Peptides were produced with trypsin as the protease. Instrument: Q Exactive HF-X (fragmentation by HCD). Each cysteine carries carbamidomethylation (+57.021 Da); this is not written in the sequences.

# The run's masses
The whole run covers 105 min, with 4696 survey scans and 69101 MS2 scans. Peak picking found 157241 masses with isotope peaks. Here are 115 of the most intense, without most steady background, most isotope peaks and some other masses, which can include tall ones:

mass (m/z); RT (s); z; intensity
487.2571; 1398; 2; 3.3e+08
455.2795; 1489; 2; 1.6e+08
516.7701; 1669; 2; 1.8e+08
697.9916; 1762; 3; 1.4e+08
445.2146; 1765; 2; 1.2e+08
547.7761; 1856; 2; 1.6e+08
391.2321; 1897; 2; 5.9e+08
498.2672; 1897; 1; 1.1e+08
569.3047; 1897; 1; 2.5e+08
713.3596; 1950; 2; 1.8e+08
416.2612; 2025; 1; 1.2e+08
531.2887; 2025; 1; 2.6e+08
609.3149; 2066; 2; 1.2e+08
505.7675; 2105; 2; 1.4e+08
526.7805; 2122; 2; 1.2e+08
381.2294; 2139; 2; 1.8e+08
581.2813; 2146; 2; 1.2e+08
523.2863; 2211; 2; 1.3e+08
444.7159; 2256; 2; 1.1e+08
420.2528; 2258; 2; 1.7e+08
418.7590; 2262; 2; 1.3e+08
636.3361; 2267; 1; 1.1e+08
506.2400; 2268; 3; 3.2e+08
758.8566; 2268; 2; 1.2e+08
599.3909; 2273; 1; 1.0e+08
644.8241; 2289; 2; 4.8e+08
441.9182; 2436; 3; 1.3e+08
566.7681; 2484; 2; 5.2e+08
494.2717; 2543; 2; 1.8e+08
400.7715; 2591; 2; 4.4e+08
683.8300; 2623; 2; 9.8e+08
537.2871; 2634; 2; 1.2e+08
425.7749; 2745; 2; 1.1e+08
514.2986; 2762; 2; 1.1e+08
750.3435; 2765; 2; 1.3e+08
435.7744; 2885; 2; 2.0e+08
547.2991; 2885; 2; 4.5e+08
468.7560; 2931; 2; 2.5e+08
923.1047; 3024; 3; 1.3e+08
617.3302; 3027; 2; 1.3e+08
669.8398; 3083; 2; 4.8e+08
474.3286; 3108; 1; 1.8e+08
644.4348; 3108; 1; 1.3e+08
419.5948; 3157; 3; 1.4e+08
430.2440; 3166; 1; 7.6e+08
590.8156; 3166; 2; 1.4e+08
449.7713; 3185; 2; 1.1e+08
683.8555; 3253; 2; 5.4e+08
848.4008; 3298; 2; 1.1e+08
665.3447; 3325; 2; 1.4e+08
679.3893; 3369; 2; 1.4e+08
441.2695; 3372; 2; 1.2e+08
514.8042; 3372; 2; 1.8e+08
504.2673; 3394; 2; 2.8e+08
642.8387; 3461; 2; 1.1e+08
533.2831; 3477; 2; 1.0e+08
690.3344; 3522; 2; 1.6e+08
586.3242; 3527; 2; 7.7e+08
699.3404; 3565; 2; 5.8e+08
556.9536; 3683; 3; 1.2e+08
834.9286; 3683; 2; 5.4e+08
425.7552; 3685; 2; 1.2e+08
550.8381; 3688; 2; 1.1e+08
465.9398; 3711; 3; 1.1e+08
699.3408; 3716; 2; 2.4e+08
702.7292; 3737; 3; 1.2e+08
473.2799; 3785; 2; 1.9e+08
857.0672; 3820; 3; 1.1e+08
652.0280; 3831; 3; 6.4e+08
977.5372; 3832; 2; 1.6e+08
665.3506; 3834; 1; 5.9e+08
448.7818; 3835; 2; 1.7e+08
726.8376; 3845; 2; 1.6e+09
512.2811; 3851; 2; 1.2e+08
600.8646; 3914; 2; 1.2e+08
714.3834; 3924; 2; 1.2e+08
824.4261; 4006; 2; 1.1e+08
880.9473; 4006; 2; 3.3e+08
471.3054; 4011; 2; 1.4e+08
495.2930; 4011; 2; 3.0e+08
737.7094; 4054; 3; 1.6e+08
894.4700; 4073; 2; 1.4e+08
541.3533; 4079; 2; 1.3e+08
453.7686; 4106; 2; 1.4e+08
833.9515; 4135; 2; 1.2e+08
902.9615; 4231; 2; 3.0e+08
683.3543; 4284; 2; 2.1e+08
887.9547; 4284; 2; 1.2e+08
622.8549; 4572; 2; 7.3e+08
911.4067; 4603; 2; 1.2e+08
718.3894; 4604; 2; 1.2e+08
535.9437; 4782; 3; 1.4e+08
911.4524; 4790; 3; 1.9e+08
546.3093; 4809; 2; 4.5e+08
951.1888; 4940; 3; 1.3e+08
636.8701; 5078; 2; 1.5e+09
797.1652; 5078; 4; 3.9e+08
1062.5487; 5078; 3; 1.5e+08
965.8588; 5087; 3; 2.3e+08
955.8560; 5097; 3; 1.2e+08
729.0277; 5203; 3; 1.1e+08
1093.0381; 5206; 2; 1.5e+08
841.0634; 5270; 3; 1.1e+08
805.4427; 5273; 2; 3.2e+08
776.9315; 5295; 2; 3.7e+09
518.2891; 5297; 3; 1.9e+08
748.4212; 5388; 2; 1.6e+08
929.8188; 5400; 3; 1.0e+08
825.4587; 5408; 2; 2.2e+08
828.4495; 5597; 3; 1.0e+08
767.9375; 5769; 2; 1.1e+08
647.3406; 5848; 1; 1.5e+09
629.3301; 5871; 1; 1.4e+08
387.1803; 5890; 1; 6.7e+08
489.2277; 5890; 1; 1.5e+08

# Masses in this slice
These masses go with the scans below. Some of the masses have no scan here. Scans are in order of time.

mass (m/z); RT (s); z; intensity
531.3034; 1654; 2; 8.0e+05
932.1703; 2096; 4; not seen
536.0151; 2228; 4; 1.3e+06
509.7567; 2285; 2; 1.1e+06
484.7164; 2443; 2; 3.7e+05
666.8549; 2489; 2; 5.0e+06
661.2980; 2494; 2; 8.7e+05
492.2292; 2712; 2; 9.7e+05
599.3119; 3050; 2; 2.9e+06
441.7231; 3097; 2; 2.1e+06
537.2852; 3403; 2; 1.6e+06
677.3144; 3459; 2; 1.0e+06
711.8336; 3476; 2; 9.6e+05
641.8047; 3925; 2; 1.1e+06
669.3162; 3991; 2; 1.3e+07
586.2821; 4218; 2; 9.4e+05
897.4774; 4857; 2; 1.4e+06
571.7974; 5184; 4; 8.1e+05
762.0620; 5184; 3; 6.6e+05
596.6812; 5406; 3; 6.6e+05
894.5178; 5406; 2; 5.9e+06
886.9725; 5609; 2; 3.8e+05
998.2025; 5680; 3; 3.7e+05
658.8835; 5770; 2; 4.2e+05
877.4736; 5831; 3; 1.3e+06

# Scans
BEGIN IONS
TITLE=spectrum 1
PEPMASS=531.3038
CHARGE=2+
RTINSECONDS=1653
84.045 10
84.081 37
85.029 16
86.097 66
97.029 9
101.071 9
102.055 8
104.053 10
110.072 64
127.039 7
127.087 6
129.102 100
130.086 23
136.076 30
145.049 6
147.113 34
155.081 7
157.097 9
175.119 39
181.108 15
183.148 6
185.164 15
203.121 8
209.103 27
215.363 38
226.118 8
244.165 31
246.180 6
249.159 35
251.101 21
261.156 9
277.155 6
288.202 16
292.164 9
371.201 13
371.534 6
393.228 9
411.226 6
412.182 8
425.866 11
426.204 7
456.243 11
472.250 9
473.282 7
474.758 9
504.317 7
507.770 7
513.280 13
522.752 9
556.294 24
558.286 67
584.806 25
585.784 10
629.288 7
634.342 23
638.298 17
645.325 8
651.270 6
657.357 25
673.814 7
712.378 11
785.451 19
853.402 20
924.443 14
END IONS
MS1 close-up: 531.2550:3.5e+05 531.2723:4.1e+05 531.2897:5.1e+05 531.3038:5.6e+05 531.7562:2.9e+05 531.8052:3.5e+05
Best candidate: IYKVPANEK
Match confidence: 99%
Peaks accounted for:
* 129.102 = y1-H2O
* 558.286 = y5
* 86.097 = imm(L/I)
* 84.081 = imm(K-NH3)
* 249.159 = a2
* 147.113 = y1
* 136.076 = imm(Y)
* 657.357 = y6
* 130.086 = y1-NH3
* 785.451 = y7
* 84.045 = imm(E-H2O)
* 393.228 = y7++
* 474.758 = y8++
* 102.055 = imm(E)
* 412.182 = internal-PANE
* 504.317 = b4
* 277.155 = b2

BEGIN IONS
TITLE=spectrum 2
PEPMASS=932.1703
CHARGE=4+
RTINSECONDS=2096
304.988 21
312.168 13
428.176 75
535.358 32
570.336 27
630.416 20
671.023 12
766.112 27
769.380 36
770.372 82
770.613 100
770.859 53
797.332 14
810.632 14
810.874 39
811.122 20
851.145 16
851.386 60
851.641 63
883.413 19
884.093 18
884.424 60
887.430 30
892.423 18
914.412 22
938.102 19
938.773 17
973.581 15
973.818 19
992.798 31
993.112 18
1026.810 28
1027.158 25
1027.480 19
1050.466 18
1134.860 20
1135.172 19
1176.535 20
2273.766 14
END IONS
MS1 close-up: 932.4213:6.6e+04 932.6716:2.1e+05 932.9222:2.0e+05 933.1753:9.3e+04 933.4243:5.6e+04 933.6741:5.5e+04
Best candidate: MADIKNNPEYSSFFGVMGASSAM[+15.9949]VFSAMGAAYGTAK selected as M+1
Match confidence: 15%
Close rivals: MADIKNNPEYSSFFGVM[+15.9949]GASSAMVFSAMGAAYGTAK selected as M+1, 5%; NVHGDIHAGLNGWM[+15.9949]EQRCPLAYYGCTYSQRR, 5%
Peaks accounted for (top candidate):
* 851.386 = b15++
* 884.424 = b8
* 769.380 = b7-H2O
* 1176.535 = b10
* 1027.480 = y11

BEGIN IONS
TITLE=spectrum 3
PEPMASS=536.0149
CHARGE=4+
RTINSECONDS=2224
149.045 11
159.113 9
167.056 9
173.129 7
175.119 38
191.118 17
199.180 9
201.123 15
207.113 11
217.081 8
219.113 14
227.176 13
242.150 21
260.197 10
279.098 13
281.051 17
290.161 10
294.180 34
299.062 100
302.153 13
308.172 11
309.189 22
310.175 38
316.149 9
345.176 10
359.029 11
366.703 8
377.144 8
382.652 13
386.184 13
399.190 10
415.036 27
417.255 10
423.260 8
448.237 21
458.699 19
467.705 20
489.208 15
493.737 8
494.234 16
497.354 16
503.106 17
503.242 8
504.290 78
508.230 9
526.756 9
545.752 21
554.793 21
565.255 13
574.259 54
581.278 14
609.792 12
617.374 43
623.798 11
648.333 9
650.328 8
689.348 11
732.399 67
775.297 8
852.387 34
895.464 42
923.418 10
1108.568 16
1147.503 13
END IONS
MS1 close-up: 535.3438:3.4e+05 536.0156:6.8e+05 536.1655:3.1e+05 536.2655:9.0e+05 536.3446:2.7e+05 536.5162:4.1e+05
Best candidate: GIHGE[+14.0157]HSE[+14.0157]SAGGVYDISNKR
Match confidence: 30%
Peaks accounted for:
* 504.290 = y4
* 732.399 = y6
* 574.259 = b12++
* 617.374 = y5
* 895.464 = y7
* 175.119 = y1
* 309.189 = y5++
* 545.752 = b11++
* 554.793 = y10++
* 448.237 = y7++
* 1108.568 = y10
* 201.123 = internal-IS
* 565.255 = b12-H2O++
* 1147.503 = b12
* 279.098 = internal-YD
* 308.172 = b3
* 623.798 = b13++
* 290.161 = b3-H2O
* 417.255 = y3
* 316.149 = internal-DIS
* 508.230 = b10-H2O++
* 366.703 = y6++
* 173.129 = internal-IS-CO

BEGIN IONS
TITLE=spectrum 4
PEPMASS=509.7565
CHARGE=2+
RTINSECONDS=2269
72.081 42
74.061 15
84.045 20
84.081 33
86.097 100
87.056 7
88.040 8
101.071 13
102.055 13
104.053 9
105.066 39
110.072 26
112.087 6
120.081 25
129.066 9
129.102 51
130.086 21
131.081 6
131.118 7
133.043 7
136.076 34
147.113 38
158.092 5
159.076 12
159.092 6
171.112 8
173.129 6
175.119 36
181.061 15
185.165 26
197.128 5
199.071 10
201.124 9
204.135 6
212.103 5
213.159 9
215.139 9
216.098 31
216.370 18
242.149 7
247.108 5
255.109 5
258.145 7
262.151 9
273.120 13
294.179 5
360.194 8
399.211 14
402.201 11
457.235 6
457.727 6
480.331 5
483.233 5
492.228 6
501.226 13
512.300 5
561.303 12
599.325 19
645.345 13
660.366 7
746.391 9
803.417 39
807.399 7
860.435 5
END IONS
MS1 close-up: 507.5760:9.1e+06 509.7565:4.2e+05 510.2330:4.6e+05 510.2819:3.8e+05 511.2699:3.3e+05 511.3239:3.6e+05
Best candidate: SQGFSIHSR
Match confidence: 99%
Peaks accounted for:
* 86.097 = imm(L/I)
* 803.417 = y7
* 175.119 = y1
* 216.098 = b2
* 110.072 = imm(H)
* 120.081 = imm(F)
* 84.045 = imm(Q-NH3)
* 599.325 = y5
* 399.211 = y3
* 101.071 = imm(Q)
* 273.120 = b3
* 199.071 = b2-NH3
* 746.391 = y6
* 262.151 = y2
* 112.087 = imm(R-NH3)
* 457.727 = y8-NH3++
* 457.235 = y8-H2O++
* 255.109 = b3-H2O
* 158.092 = y1-NH3
* 512.300 = y4

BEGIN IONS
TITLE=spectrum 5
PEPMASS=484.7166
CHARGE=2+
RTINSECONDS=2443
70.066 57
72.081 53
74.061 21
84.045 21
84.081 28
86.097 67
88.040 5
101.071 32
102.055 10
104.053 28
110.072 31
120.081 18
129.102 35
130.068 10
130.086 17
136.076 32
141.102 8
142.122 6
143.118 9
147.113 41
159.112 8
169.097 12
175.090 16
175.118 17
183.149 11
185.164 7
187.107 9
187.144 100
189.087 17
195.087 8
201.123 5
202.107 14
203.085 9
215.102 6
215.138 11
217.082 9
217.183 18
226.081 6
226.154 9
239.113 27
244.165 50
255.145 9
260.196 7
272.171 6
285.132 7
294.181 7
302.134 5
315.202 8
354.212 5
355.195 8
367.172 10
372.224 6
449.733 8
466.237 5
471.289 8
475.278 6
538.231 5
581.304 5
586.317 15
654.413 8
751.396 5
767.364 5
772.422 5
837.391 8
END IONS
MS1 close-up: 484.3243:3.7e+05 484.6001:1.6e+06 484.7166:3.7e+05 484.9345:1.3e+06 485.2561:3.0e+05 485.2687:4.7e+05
Best candidate: MAEVMMEK
Match confidence: 95%
Peaks accounted for:
* 72.081 = imm(V)
* 147.113 = y1
* 129.102 = y1-H2O
* 84.081 = imm(K-NH3)
* 104.053 = imm(M)
* 84.045 = imm(E-H2O)
* 130.086 = y1-NH3
* 175.090 = a2
* 102.055 = imm(E)
* 203.085 = b2
* 837.391 = y7
* 538.231 = y4

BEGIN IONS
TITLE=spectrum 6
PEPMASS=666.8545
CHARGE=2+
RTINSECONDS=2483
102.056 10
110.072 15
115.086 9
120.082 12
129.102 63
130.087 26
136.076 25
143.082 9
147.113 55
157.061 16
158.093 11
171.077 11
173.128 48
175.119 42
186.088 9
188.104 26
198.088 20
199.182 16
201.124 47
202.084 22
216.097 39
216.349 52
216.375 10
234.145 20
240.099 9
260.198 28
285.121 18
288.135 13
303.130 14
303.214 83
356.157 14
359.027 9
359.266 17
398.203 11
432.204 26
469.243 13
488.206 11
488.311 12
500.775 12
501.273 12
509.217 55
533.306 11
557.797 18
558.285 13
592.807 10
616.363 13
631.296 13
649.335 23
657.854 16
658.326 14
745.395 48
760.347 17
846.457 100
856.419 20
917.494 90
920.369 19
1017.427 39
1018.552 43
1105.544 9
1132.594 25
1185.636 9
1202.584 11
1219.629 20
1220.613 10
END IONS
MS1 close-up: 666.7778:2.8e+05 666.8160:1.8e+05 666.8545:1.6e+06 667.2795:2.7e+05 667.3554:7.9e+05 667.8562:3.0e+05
Best candidate: LSNTATEQEVLK
Match confidence: 99%
Peaks accounted for:
* 846.457 = y7
* 917.494 = y8
* 129.102 = y1-H2O
* 147.113 = y1
* 173.128 = a2
* 745.395 = y6
* 201.124 = b2
* 1018.552 = y9
* 216.097 = internal-NT
* 260.198 = y2
* 130.087 = y1-NH3
* 188.104 = internal-NT-CO
* 1132.594 = y10
* 202.084 = internal-SN
* 1219.629 = y11
* 198.088 = internal-NT-H2O
* 557.797 = y10-H2O++
* 285.121 = internal-SNT-H2O
* 359.266 = y3
* 657.854 = parent-H2O++
* 303.130 = internal-SNT
* 469.243 = b5-H2O
* 616.363 = y5
* 558.285 = y10-NH3++
* 488.311 = y4
* 501.273 = y9-H2O++ iso1
* 500.775 = y9-H2O++
* 1202.584 = y11-NH3
* 398.203 = b4-H2O
* 102.056 = imm(E)

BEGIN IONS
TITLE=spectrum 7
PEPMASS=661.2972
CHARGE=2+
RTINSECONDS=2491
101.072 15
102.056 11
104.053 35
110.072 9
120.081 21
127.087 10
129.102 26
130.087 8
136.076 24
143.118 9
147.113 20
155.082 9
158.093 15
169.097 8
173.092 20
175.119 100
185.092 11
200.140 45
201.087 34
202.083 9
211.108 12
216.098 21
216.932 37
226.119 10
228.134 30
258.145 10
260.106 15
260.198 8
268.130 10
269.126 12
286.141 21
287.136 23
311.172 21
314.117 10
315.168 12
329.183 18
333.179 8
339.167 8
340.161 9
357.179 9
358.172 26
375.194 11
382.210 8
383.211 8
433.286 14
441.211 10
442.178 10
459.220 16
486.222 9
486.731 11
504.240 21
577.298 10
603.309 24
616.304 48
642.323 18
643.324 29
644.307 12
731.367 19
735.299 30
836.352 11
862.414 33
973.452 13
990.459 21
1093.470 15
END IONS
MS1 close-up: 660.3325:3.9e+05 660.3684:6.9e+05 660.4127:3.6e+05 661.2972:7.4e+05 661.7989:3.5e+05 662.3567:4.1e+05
Best candidate: EAMQMQVEAER
Match confidence: 99%
Peaks accounted for:
* 175.119 = y1
* 104.053 = imm(M)
* 201.087 = b2
* 862.414 = y7
* 358.172 = y3-NH3
* 603.309 = y5
* 287.136 = y2-NH3
* 990.459 = y8
* 504.240 = y4
* 173.092 = a2
* 731.367 = y6
* 101.072 = imm(Q)
* 158.093 = y1-NH3
* 973.452 = y8-NH3
* 375.194 = y3
* 102.056 = a1
* 486.731 = y8-H2O++
* 314.117 = b3-H2O
* 442.178 = b4-H2O
* 357.179 = y6-H2O++
* 486.222 = y4-H2O

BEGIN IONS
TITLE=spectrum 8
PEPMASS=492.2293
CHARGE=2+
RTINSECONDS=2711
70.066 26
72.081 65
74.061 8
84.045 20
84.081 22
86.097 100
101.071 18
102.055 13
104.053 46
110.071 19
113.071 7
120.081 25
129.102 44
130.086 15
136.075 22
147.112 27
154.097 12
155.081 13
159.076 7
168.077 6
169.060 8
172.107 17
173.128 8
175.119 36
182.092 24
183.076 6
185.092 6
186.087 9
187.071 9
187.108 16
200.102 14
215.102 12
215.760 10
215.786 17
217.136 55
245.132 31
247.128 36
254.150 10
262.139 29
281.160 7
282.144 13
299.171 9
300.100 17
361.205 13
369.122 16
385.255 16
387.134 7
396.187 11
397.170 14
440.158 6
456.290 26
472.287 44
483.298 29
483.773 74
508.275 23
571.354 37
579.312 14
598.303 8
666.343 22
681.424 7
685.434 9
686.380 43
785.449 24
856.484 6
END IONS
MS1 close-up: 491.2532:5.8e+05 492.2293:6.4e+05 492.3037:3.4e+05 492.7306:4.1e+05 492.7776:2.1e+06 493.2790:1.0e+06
Best candidate: EGMSAFVDK
Match confidence: 99%
Peaks accounted for:
* 72.081 = imm(V)
* 104.053 = imm(M)
* 129.102 = y1-H2O
* 262.139 = y2
* 147.112 = y1
* 120.081 = imm(F)
* 508.275 = y4
* 666.343 = y6
* 84.081 = imm(K-NH3)
* 84.045 = imm(E-H2O)
* 300.100 = b3-H2O
* 130.086 = y1-NH3
* 579.312 = y5
* 102.055 = a1
* 361.205 = y3
* 187.071 = b2
* 169.060 = b2-H2O
* 159.076 = a2
* 387.134 = b4-H2O

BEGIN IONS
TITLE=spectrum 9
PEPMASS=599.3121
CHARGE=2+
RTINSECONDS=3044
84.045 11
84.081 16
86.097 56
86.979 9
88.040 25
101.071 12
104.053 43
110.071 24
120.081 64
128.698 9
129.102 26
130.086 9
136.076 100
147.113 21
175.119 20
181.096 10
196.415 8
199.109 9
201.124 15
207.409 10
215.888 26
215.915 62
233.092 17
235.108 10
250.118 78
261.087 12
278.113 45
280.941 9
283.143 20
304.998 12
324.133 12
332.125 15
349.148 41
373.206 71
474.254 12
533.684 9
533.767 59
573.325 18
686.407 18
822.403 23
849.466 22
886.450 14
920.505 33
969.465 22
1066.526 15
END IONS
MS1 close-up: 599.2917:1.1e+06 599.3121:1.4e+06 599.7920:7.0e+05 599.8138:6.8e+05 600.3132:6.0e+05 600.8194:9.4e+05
Best candidate: NYAYIVTPEK
Match confidence: 99%
Peaks accounted for:
* 136.076 = imm(Y)
* 250.118 = a2
* 373.206 = y3
* 533.767 = y9-NH3++
* 86.097 = imm(L/I)
* 278.113 = b2
* 349.148 = b3
* 920.505 = y8
* 129.102 = y1-H2O
* 849.466 = y7
* 147.113 = y1
* 686.407 = y6
* 573.325 = y5
* 84.081 = imm(K-NH3)
* 332.125 = b3-NH3
* 201.124 = internal-VT
* 261.087 = b2-NH3
* 474.254 = y4
* 84.045 = imm(E-H2O)
* 181.096 = internal-TP-H2O
* 235.108 = internal-YA
* 199.109 = internal-TP
* 130.086 = y1-NH3

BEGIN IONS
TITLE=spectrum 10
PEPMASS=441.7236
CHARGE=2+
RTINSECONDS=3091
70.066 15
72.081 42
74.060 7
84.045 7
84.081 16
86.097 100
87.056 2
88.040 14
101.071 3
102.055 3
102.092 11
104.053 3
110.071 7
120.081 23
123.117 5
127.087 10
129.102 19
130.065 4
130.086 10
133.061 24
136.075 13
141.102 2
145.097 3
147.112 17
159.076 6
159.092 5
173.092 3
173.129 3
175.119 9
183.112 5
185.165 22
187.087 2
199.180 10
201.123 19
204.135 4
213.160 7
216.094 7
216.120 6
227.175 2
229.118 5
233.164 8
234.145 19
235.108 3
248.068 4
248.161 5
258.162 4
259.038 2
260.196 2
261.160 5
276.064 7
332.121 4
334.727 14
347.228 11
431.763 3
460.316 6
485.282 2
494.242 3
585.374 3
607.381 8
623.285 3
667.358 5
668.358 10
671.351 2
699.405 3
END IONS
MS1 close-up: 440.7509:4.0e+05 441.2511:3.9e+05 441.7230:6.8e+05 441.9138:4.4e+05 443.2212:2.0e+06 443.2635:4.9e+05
Best candidate: DCFILSK
Match confidence: 95%
Peaks accounted for:
* 86.097 = imm(L/I)
* 120.081 = imm(F)
* 129.102 = y1-H2O
* 234.145 = y2
* 147.112 = y1
* 84.081 = imm(K-NH3)
* 88.040 = a1
* 347.228 = y3
* 130.086 = y1-NH3
* 607.381 = y5
* 276.064 = b2
* 460.316 = y4
* 248.068 = a2

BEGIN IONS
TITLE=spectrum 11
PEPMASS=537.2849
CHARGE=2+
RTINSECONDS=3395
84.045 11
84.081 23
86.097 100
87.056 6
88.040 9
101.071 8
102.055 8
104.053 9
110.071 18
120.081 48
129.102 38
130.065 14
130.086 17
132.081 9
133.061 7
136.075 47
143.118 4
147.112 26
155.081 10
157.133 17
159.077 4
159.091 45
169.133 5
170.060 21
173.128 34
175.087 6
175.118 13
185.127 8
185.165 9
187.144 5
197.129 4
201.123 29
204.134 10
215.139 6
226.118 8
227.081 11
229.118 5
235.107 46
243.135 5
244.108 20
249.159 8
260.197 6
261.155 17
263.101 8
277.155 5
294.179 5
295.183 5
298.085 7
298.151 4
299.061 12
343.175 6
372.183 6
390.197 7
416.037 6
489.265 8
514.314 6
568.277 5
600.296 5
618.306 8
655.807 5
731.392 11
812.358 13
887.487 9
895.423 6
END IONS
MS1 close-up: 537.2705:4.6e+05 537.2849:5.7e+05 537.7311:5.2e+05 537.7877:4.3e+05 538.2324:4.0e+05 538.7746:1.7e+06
Best candidate: WGVIEVENK
Match confidence: 99%
Peaks accounted for:
* 86.097 = imm(L/I)
* 159.091 = imm(W)
* 129.102 = y1-H2O
* 147.112 = y1
* 84.081 = imm(K-NH3)
* 244.108 = b2
* 130.086 = y1-NH3
* 261.155 = y2
* 84.045 = imm(E-H2O)
* 731.392 = y6
* 887.487 = y8
* 489.265 = y4
* 618.306 = y5
* 102.055 = imm(E)
* 390.197 = y3
* 343.175 = b3
* 372.183 = y3-H2O
* 87.056 = imm(N)
* 600.296 = y5-H2O

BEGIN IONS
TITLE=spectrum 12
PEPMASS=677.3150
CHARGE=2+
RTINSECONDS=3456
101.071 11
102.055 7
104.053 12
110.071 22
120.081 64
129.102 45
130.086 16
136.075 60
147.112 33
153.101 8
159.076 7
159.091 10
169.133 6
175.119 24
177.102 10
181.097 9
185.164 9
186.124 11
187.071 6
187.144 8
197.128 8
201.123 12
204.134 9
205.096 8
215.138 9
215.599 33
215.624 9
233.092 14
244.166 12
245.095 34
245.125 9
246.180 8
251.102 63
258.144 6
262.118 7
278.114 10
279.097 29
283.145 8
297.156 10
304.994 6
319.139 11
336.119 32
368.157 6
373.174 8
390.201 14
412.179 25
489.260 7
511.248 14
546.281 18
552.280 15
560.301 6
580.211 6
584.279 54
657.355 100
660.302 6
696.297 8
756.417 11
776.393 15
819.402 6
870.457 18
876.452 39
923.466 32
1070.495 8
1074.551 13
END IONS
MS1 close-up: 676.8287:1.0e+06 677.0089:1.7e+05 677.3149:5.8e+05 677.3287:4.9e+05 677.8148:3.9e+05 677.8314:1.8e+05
Best candidate: DAPM[+15.9949]FVMGVNEK
Match confidence: 99%
Peaks accounted for:
* 120.081 = imm(F)
* 584.279 = y10++
* 129.102 = y1-H2O
* 147.112 = y1
* 923.466 = y8
* 546.281 = y5
* 130.086 = y1-NH3
* 776.393 = y7
* 552.280 = y10-CH4SO++
* 390.201 = y3
* 104.053 = imm(M)
* 373.174 = y3-NH3
* 1070.495 = y9
* 159.076 = a2
* 102.055 = imm(E)
* 489.260 = y4
* 258.144 = y2-H2O
* 187.071 = b2
* 660.302 = y6-NH3

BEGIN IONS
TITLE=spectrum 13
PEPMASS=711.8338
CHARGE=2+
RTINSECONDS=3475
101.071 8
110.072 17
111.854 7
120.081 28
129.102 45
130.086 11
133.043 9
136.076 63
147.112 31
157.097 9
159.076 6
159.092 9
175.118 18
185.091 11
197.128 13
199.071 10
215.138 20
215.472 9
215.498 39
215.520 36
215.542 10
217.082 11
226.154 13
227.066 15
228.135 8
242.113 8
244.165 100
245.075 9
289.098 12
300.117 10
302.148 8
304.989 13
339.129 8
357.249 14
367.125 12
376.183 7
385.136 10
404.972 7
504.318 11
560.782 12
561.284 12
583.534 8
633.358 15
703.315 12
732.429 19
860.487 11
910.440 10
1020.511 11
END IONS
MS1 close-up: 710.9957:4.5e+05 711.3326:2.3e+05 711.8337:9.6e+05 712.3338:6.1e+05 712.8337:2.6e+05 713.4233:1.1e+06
Best candidate: EDGTCQVEFLPK
Match confidence: 99%
Peaks accounted for:
* 244.165 = y2
* 129.102 = y1-H2O
* 147.112 = y1
* 120.081 = imm(F)
* 732.429 = y6
* 633.358 = y5
* 227.066 = b2-H2O
* 357.249 = y3
* 226.154 = y2-H2O
* 561.284 = y9++
* 289.098 = internal-CQ
* 703.315 = parent-NH3++
* 130.086 = y1-NH3
* 217.082 = a2
* 1020.511 = y8
* 860.487 = y7
* 504.318 = y4
* 385.136 = b4-H2O
* 245.075 = b2
* 133.043 = imm(C(cam))
* 101.071 = imm(Q)
* 228.135 = internal-QV
* 376.183 = internal-VEF
* 159.076 = internal-GT

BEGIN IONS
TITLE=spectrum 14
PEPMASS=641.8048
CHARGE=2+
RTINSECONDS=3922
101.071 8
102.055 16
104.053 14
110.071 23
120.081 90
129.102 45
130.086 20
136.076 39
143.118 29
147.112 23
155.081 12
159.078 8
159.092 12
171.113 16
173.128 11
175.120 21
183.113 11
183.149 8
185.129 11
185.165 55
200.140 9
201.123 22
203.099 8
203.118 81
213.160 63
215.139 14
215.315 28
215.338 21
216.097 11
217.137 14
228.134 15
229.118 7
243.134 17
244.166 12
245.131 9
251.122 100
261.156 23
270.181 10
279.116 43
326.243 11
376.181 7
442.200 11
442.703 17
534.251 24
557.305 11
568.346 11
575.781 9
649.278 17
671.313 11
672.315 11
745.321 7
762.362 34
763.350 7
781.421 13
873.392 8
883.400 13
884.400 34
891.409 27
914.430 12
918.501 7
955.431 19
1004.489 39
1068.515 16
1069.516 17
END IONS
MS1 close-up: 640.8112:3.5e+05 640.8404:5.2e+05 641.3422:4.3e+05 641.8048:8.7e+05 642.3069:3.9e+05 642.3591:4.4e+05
Best candidate: FMIELDGTDNK
Match confidence: 99%
Peaks accounted for:
* 251.122 = a2
* 120.081 = imm(F)
* 129.102 = y1-H2O
* 279.116 = b2
* 1004.489 = y9
* 762.362 = y7
* 891.409 = y8
* 534.251 = y5
* 147.112 = y1
* 261.156 = y2
* 130.086 = y1-NH3
* 649.278 = y6
* 102.055 = imm(E)
* 104.053 = imm(M)
* 873.392 = y8-H2O
* 376.181 = y3

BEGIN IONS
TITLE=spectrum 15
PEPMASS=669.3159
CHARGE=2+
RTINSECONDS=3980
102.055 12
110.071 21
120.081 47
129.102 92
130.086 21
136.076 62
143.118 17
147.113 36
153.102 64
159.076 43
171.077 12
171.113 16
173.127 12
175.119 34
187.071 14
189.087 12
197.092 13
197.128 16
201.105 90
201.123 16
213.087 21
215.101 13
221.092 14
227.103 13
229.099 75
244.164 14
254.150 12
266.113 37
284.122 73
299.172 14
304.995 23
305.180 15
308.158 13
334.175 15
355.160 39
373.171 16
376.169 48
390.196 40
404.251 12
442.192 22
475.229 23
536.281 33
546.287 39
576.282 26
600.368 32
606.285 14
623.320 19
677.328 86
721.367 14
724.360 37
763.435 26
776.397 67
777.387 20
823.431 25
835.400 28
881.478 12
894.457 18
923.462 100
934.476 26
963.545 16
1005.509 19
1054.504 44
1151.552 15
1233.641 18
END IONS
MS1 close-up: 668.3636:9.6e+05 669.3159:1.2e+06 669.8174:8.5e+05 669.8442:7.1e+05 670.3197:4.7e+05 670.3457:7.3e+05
Compared with scan 12, this peptide measures about 16.00 Da lighter. Recurring here: that scan's b2, y1, y3, y5, y7 and y8. Shifted by that mass, divided by the ion's charge: scan 12's y9 to 1054.504, y10++ to 576.282.
Best candidate: DAPMFVMGVNEK
Match confidence: 99%
Peaks accounted for:
* 923.462 = y8
* 129.102 = y1-H2O
* 677.328 = y6
* 284.122 = b3
* 776.397 = y7
* 376.169 = internal-PMF
* 120.081 = imm(F)
* 1054.504 = y9
* 159.076 = a2
* 390.196 = y3
* 546.287 = y5
* 266.113 = b3-H2O
* 147.113 = y1
* 576.282 = y10++
* 130.086 = y1-NH3
* 373.171 = y3-NH3
* 1151.552 = y10
* 187.071 = b2
* 102.055 = imm(E)
Looks chimeric with: YGLAVNFVNEGR [z=2] - y1 175.119, b2 221.092, b3 334.175, y4 475.229, y7 835.400, y8 934.476, y9 1005.509

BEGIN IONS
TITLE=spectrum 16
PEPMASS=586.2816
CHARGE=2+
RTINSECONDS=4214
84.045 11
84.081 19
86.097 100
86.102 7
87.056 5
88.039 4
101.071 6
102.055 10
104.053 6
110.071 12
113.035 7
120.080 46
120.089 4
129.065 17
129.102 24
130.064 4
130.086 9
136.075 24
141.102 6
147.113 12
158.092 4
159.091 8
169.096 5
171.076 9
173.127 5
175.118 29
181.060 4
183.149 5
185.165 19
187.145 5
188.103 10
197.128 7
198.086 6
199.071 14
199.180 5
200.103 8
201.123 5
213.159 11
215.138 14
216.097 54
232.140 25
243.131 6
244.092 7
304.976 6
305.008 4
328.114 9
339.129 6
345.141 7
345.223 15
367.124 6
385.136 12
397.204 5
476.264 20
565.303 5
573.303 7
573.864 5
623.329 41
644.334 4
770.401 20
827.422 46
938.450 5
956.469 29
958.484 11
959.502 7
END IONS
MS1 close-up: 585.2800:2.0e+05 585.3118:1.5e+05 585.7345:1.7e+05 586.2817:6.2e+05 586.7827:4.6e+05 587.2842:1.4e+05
Best candidate: TNEGFFMIGR
Match confidence: 99%
Peaks accounted for:
* 86.097 = imm(L/I)
* 216.097 = b2
* 827.422 = y7
* 120.080 = imm(F)
* 623.329 = y5
* 175.118 = y1
* 956.469 = y8
* 232.140 = y2
* 476.264 = y4
* 770.401 = y6
* 345.223 = y3
* 199.071 = b2-NH3
* 385.136 = b4-NH3
* 84.045 = imm(E-H2O)
* 102.055 = imm(E)
* 188.103 = a2
* 328.114 = b3-NH3
* 244.092 = internal-NE
* 345.141 = b3
* 198.086 = b2-H2O
* 104.053 = imm(M)
* 938.450 = y8-H2O
* 87.056 = imm(N)
* 158.092 = y1-NH3

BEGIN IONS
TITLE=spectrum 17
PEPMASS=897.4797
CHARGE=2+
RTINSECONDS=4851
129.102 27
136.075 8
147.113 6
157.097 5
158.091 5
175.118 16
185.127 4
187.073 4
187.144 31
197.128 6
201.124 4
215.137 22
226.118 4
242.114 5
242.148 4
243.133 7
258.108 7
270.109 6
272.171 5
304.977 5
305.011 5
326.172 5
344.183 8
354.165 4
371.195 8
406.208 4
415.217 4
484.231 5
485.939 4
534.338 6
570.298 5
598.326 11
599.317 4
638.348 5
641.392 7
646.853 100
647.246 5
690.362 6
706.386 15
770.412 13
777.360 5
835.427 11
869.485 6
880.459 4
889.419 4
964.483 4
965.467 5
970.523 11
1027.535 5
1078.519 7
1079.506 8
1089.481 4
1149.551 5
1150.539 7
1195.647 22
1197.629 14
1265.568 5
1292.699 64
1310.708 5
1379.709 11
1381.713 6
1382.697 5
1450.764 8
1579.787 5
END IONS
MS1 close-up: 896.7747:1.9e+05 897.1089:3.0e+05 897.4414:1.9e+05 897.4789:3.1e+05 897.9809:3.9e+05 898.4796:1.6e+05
Best candidate: no reliable match

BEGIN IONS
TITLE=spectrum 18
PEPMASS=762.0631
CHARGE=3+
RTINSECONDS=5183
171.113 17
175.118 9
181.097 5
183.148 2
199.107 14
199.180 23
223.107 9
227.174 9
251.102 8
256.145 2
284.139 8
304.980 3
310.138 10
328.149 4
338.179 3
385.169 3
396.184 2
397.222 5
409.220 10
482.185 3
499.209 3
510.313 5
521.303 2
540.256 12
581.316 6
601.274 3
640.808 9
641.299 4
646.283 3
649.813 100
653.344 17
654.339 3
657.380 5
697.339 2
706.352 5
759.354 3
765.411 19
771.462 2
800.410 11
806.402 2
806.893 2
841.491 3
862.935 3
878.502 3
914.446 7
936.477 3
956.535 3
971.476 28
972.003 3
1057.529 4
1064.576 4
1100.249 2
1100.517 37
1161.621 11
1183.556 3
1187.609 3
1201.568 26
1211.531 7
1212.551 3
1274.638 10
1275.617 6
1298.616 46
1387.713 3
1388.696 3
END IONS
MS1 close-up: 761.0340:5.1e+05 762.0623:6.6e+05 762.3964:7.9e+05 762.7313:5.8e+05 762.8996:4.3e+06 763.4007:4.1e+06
Best candidate: GLGNAFLSHISACDALFHVVR
Match confidence: 90%
Peaks accounted for:
* 171.113 = b2
* 1274.638 = y11
* 175.118 = y1
* 657.380 = y5
* 510.313 = y4
* 1057.529 = y19++
* 936.477 = y16++
* 1387.713 = y12
* 862.935 = y15++
* 1187.609 = y10
* 841.491 = y7
* 956.535 = y8
* 972.003 = y17++
* 396.184 = b5-NH3
* 806.402 = y14++

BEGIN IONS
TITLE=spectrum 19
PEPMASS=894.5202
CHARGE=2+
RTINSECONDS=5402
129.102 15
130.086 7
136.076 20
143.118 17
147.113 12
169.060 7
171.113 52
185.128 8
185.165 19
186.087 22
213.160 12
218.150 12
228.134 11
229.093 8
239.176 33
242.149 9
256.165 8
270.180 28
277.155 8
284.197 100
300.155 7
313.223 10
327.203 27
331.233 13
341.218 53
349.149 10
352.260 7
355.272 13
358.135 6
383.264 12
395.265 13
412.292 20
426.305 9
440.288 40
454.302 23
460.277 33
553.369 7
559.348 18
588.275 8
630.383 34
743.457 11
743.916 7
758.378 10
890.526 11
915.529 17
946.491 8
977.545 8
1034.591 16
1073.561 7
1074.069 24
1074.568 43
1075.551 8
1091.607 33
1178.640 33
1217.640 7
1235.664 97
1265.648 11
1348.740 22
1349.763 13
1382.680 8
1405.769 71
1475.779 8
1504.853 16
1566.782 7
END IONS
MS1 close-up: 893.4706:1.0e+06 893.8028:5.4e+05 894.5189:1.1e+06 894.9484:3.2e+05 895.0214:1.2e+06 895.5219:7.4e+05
Best candidate: VAIVGLGSGGSFIAVELAK
Match confidence: 99%
Peaks accounted for:
* 284.197 = b3
* 1235.664 = y13
* 1405.769 = y15
* 341.218 = internal-AIVG
* 171.113 = b2
* 1074.568 = y11-NH3
* 440.288 = b5
* 630.383 = y6
* 460.277 = y4
* 1091.607 = y11
* 1178.640 = y12
* 270.180 = internal-IVG
* 327.203 = internal-VGLG
* 1348.740 = y14
* 412.292 = a5
* 185.165 = internal-IV-CO
* 559.348 = y5
* 143.118 = a2
* 1504.853 = y16
* 1034.591 = y10
* 129.102 = y1-H2O
* 355.272 = a4
* 331.233 = y3
* 218.150 = y2
* 213.160 = internal-IV
* 383.264 = b4
* 147.113 = y1
* 743.457 = y7
* 890.526 = y8
* 228.134 = internal-GLG
* 349.149 = internal-GGSF
* 313.223 = y3-H2O
* 185.128 = internal-AI
* 743.916 = y16-H2O++
* 1217.640 = y13-H2O
* 130.086 = y1-NH3
* 553.369 = b6
* 300.155 = internal-AVE

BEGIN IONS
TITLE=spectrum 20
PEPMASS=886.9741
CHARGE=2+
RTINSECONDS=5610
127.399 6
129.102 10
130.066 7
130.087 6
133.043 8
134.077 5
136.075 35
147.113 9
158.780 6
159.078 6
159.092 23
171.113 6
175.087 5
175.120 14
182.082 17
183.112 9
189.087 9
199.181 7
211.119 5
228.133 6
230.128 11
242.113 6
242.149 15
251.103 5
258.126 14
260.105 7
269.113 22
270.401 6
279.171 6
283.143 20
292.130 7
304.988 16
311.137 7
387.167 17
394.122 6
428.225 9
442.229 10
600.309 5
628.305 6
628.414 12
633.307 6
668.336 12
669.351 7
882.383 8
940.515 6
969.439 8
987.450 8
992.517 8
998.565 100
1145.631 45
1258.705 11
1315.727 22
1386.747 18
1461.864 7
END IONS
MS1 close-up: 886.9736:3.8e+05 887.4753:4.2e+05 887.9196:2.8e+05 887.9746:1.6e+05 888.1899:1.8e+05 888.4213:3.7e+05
Best candidate: WAEAGLFPASDLLNLR
Match confidence: 99%
Peaks accounted for:
* 998.565 = y9
* 1145.631 = y10
* 159.092 = imm(W)
* 1315.727 = y12
* 1386.747 = y13
* 387.167 = b3
* 242.149 = internal-AGL
* 175.120 = y1
* 258.126 = b2
* 628.414 = y5
* 230.128 = a2
* 1258.705 = y11
* 171.113 = internal-GL
* 628.305 = b6
* 228.133 = internal-LN
* 159.078 = internal-AS

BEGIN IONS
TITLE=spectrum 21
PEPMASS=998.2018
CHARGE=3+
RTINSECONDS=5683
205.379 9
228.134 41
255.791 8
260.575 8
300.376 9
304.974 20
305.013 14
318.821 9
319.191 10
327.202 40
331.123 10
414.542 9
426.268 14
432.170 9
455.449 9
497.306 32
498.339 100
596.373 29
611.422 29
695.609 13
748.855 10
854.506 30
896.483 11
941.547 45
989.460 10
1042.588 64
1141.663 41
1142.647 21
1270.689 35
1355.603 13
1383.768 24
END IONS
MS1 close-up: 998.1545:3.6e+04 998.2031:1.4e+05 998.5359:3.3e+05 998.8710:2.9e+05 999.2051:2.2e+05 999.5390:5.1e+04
Best candidate: no reliable match

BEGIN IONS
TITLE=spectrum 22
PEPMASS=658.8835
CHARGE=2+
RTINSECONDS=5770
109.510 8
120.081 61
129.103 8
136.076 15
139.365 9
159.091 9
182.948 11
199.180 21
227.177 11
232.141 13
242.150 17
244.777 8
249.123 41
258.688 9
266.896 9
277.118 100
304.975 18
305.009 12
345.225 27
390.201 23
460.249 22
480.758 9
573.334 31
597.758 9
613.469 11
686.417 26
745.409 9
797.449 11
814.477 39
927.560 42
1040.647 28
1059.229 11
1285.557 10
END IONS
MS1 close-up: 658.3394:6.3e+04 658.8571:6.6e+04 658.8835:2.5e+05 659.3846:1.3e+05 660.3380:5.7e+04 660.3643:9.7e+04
Best candidate: FEILQLLDIGR
Match confidence: 99%
Peaks accounted for:
* 277.118 = b2
* 120.081 = imm(F)
* 927.560 = y8
* 249.123 = a2
* 814.477 = y7
* 573.334 = y5
* 1040.647 = y9
* 345.225 = y3
* 686.417 = y6
* 390.201 = b3
* 460.249 = y4
* 199.180 = internal-IL-CO
* 242.150 = internal-LQ
* 232.141 = y2
* 797.449 = y7-NH3
* 227.177 = internal-IL

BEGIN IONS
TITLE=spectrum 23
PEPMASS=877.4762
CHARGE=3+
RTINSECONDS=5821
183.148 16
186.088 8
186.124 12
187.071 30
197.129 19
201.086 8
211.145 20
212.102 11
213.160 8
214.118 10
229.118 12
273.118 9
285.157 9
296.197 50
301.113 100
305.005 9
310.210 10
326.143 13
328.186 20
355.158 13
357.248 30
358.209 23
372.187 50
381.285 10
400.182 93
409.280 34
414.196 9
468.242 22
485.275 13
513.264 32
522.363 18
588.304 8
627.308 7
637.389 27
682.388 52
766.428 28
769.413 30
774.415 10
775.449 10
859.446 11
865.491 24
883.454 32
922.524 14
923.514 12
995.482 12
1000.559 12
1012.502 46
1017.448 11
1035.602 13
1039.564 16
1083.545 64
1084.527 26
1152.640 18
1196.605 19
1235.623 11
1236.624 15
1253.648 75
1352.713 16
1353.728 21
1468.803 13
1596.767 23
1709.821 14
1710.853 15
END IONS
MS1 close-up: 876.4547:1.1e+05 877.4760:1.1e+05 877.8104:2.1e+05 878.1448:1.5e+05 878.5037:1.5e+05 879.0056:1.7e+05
Best candidate: DANVLPVVLLDEVGLAENSPNNPLK
Match confidence: 99%
Peaks accounted for:
* 301.113 = b3
* 400.182 = b4
* 1253.648 = y12
* 1083.545 = y10
* 682.388 = y6
* 296.197 = internal-PVV
* 372.187 = a4
* 1012.502 = y9
* 409.280 = internal-VLPV
* 883.454 = y8
* 513.264 = b5
* 187.071 = b2
* 769.413 = y7
* 357.248 = y3
* 637.389 = internal-PVVLLD
* 1596.767 = y15
* 211.145 = internal-LP
* 1196.605 = y11
* 197.129 = internal-PV
* 522.363 = internal-PVVLL
* 1352.713 = y13
* 183.148 = internal-LP-CO
* 1236.624 = y12-NH3
* 326.143 = internal-PNN
* 186.124 = internal-NV-CO
* 995.482 = y9-NH3
* 229.118 = internal-LD
* 1235.623 = y12-H2O
* 212.102 = internal-PN
* 310.210 = internal-VLP
* 214.118 = internal-NV
* 285.157 = internal-ANV
* 273.118 = a3
* 201.086 = internal-AE
* 186.088 = internal-AN
* 213.160 = internal-VL

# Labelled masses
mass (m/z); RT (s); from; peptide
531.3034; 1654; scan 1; IYKVPANEK
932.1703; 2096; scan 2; MADIKNNPEYSSFFGVMGASSAM[+15.9949]VFSAMGAAYGTAK selected as M+1 (only a guess)
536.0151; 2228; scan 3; GIHGE[+14.0157]HSE[+14.0157]SAGGVYDISNKR (only a guess)
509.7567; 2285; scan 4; SQGFSIHSR
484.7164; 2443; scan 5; MAEVMMEK
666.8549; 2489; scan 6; LSNTATEQEVLK
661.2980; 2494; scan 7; EAMQMQVEAER
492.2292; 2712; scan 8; EGMSAFVDK
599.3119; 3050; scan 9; NYAYIVTPEK
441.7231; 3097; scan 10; DCFILSK
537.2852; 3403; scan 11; WGVIEVENK
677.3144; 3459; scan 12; DAPM[+15.9949]FVMGVNEK
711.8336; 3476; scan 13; EDGTCQVEFLPK
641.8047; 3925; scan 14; FMIELDGTDNK
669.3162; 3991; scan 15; DAPMFVMGVNEK
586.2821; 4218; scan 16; TNEGFFMIGR
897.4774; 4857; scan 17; unassigned
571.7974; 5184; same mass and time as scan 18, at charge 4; GLGNAFLSHISACDALFHVVR
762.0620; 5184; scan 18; GLGNAFLSHISACDALFHVVR
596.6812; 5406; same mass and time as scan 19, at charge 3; VAIVGLGSGGSFIAVELAK
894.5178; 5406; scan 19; VAIVGLGSGGSFIAVELAK
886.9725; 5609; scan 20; WAEAGLFPASDLLNLR
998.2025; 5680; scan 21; unassigned
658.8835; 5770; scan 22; FEILQLLDIGR
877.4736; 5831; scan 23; DANVLPVVLLDEVGLAENSPNNPLK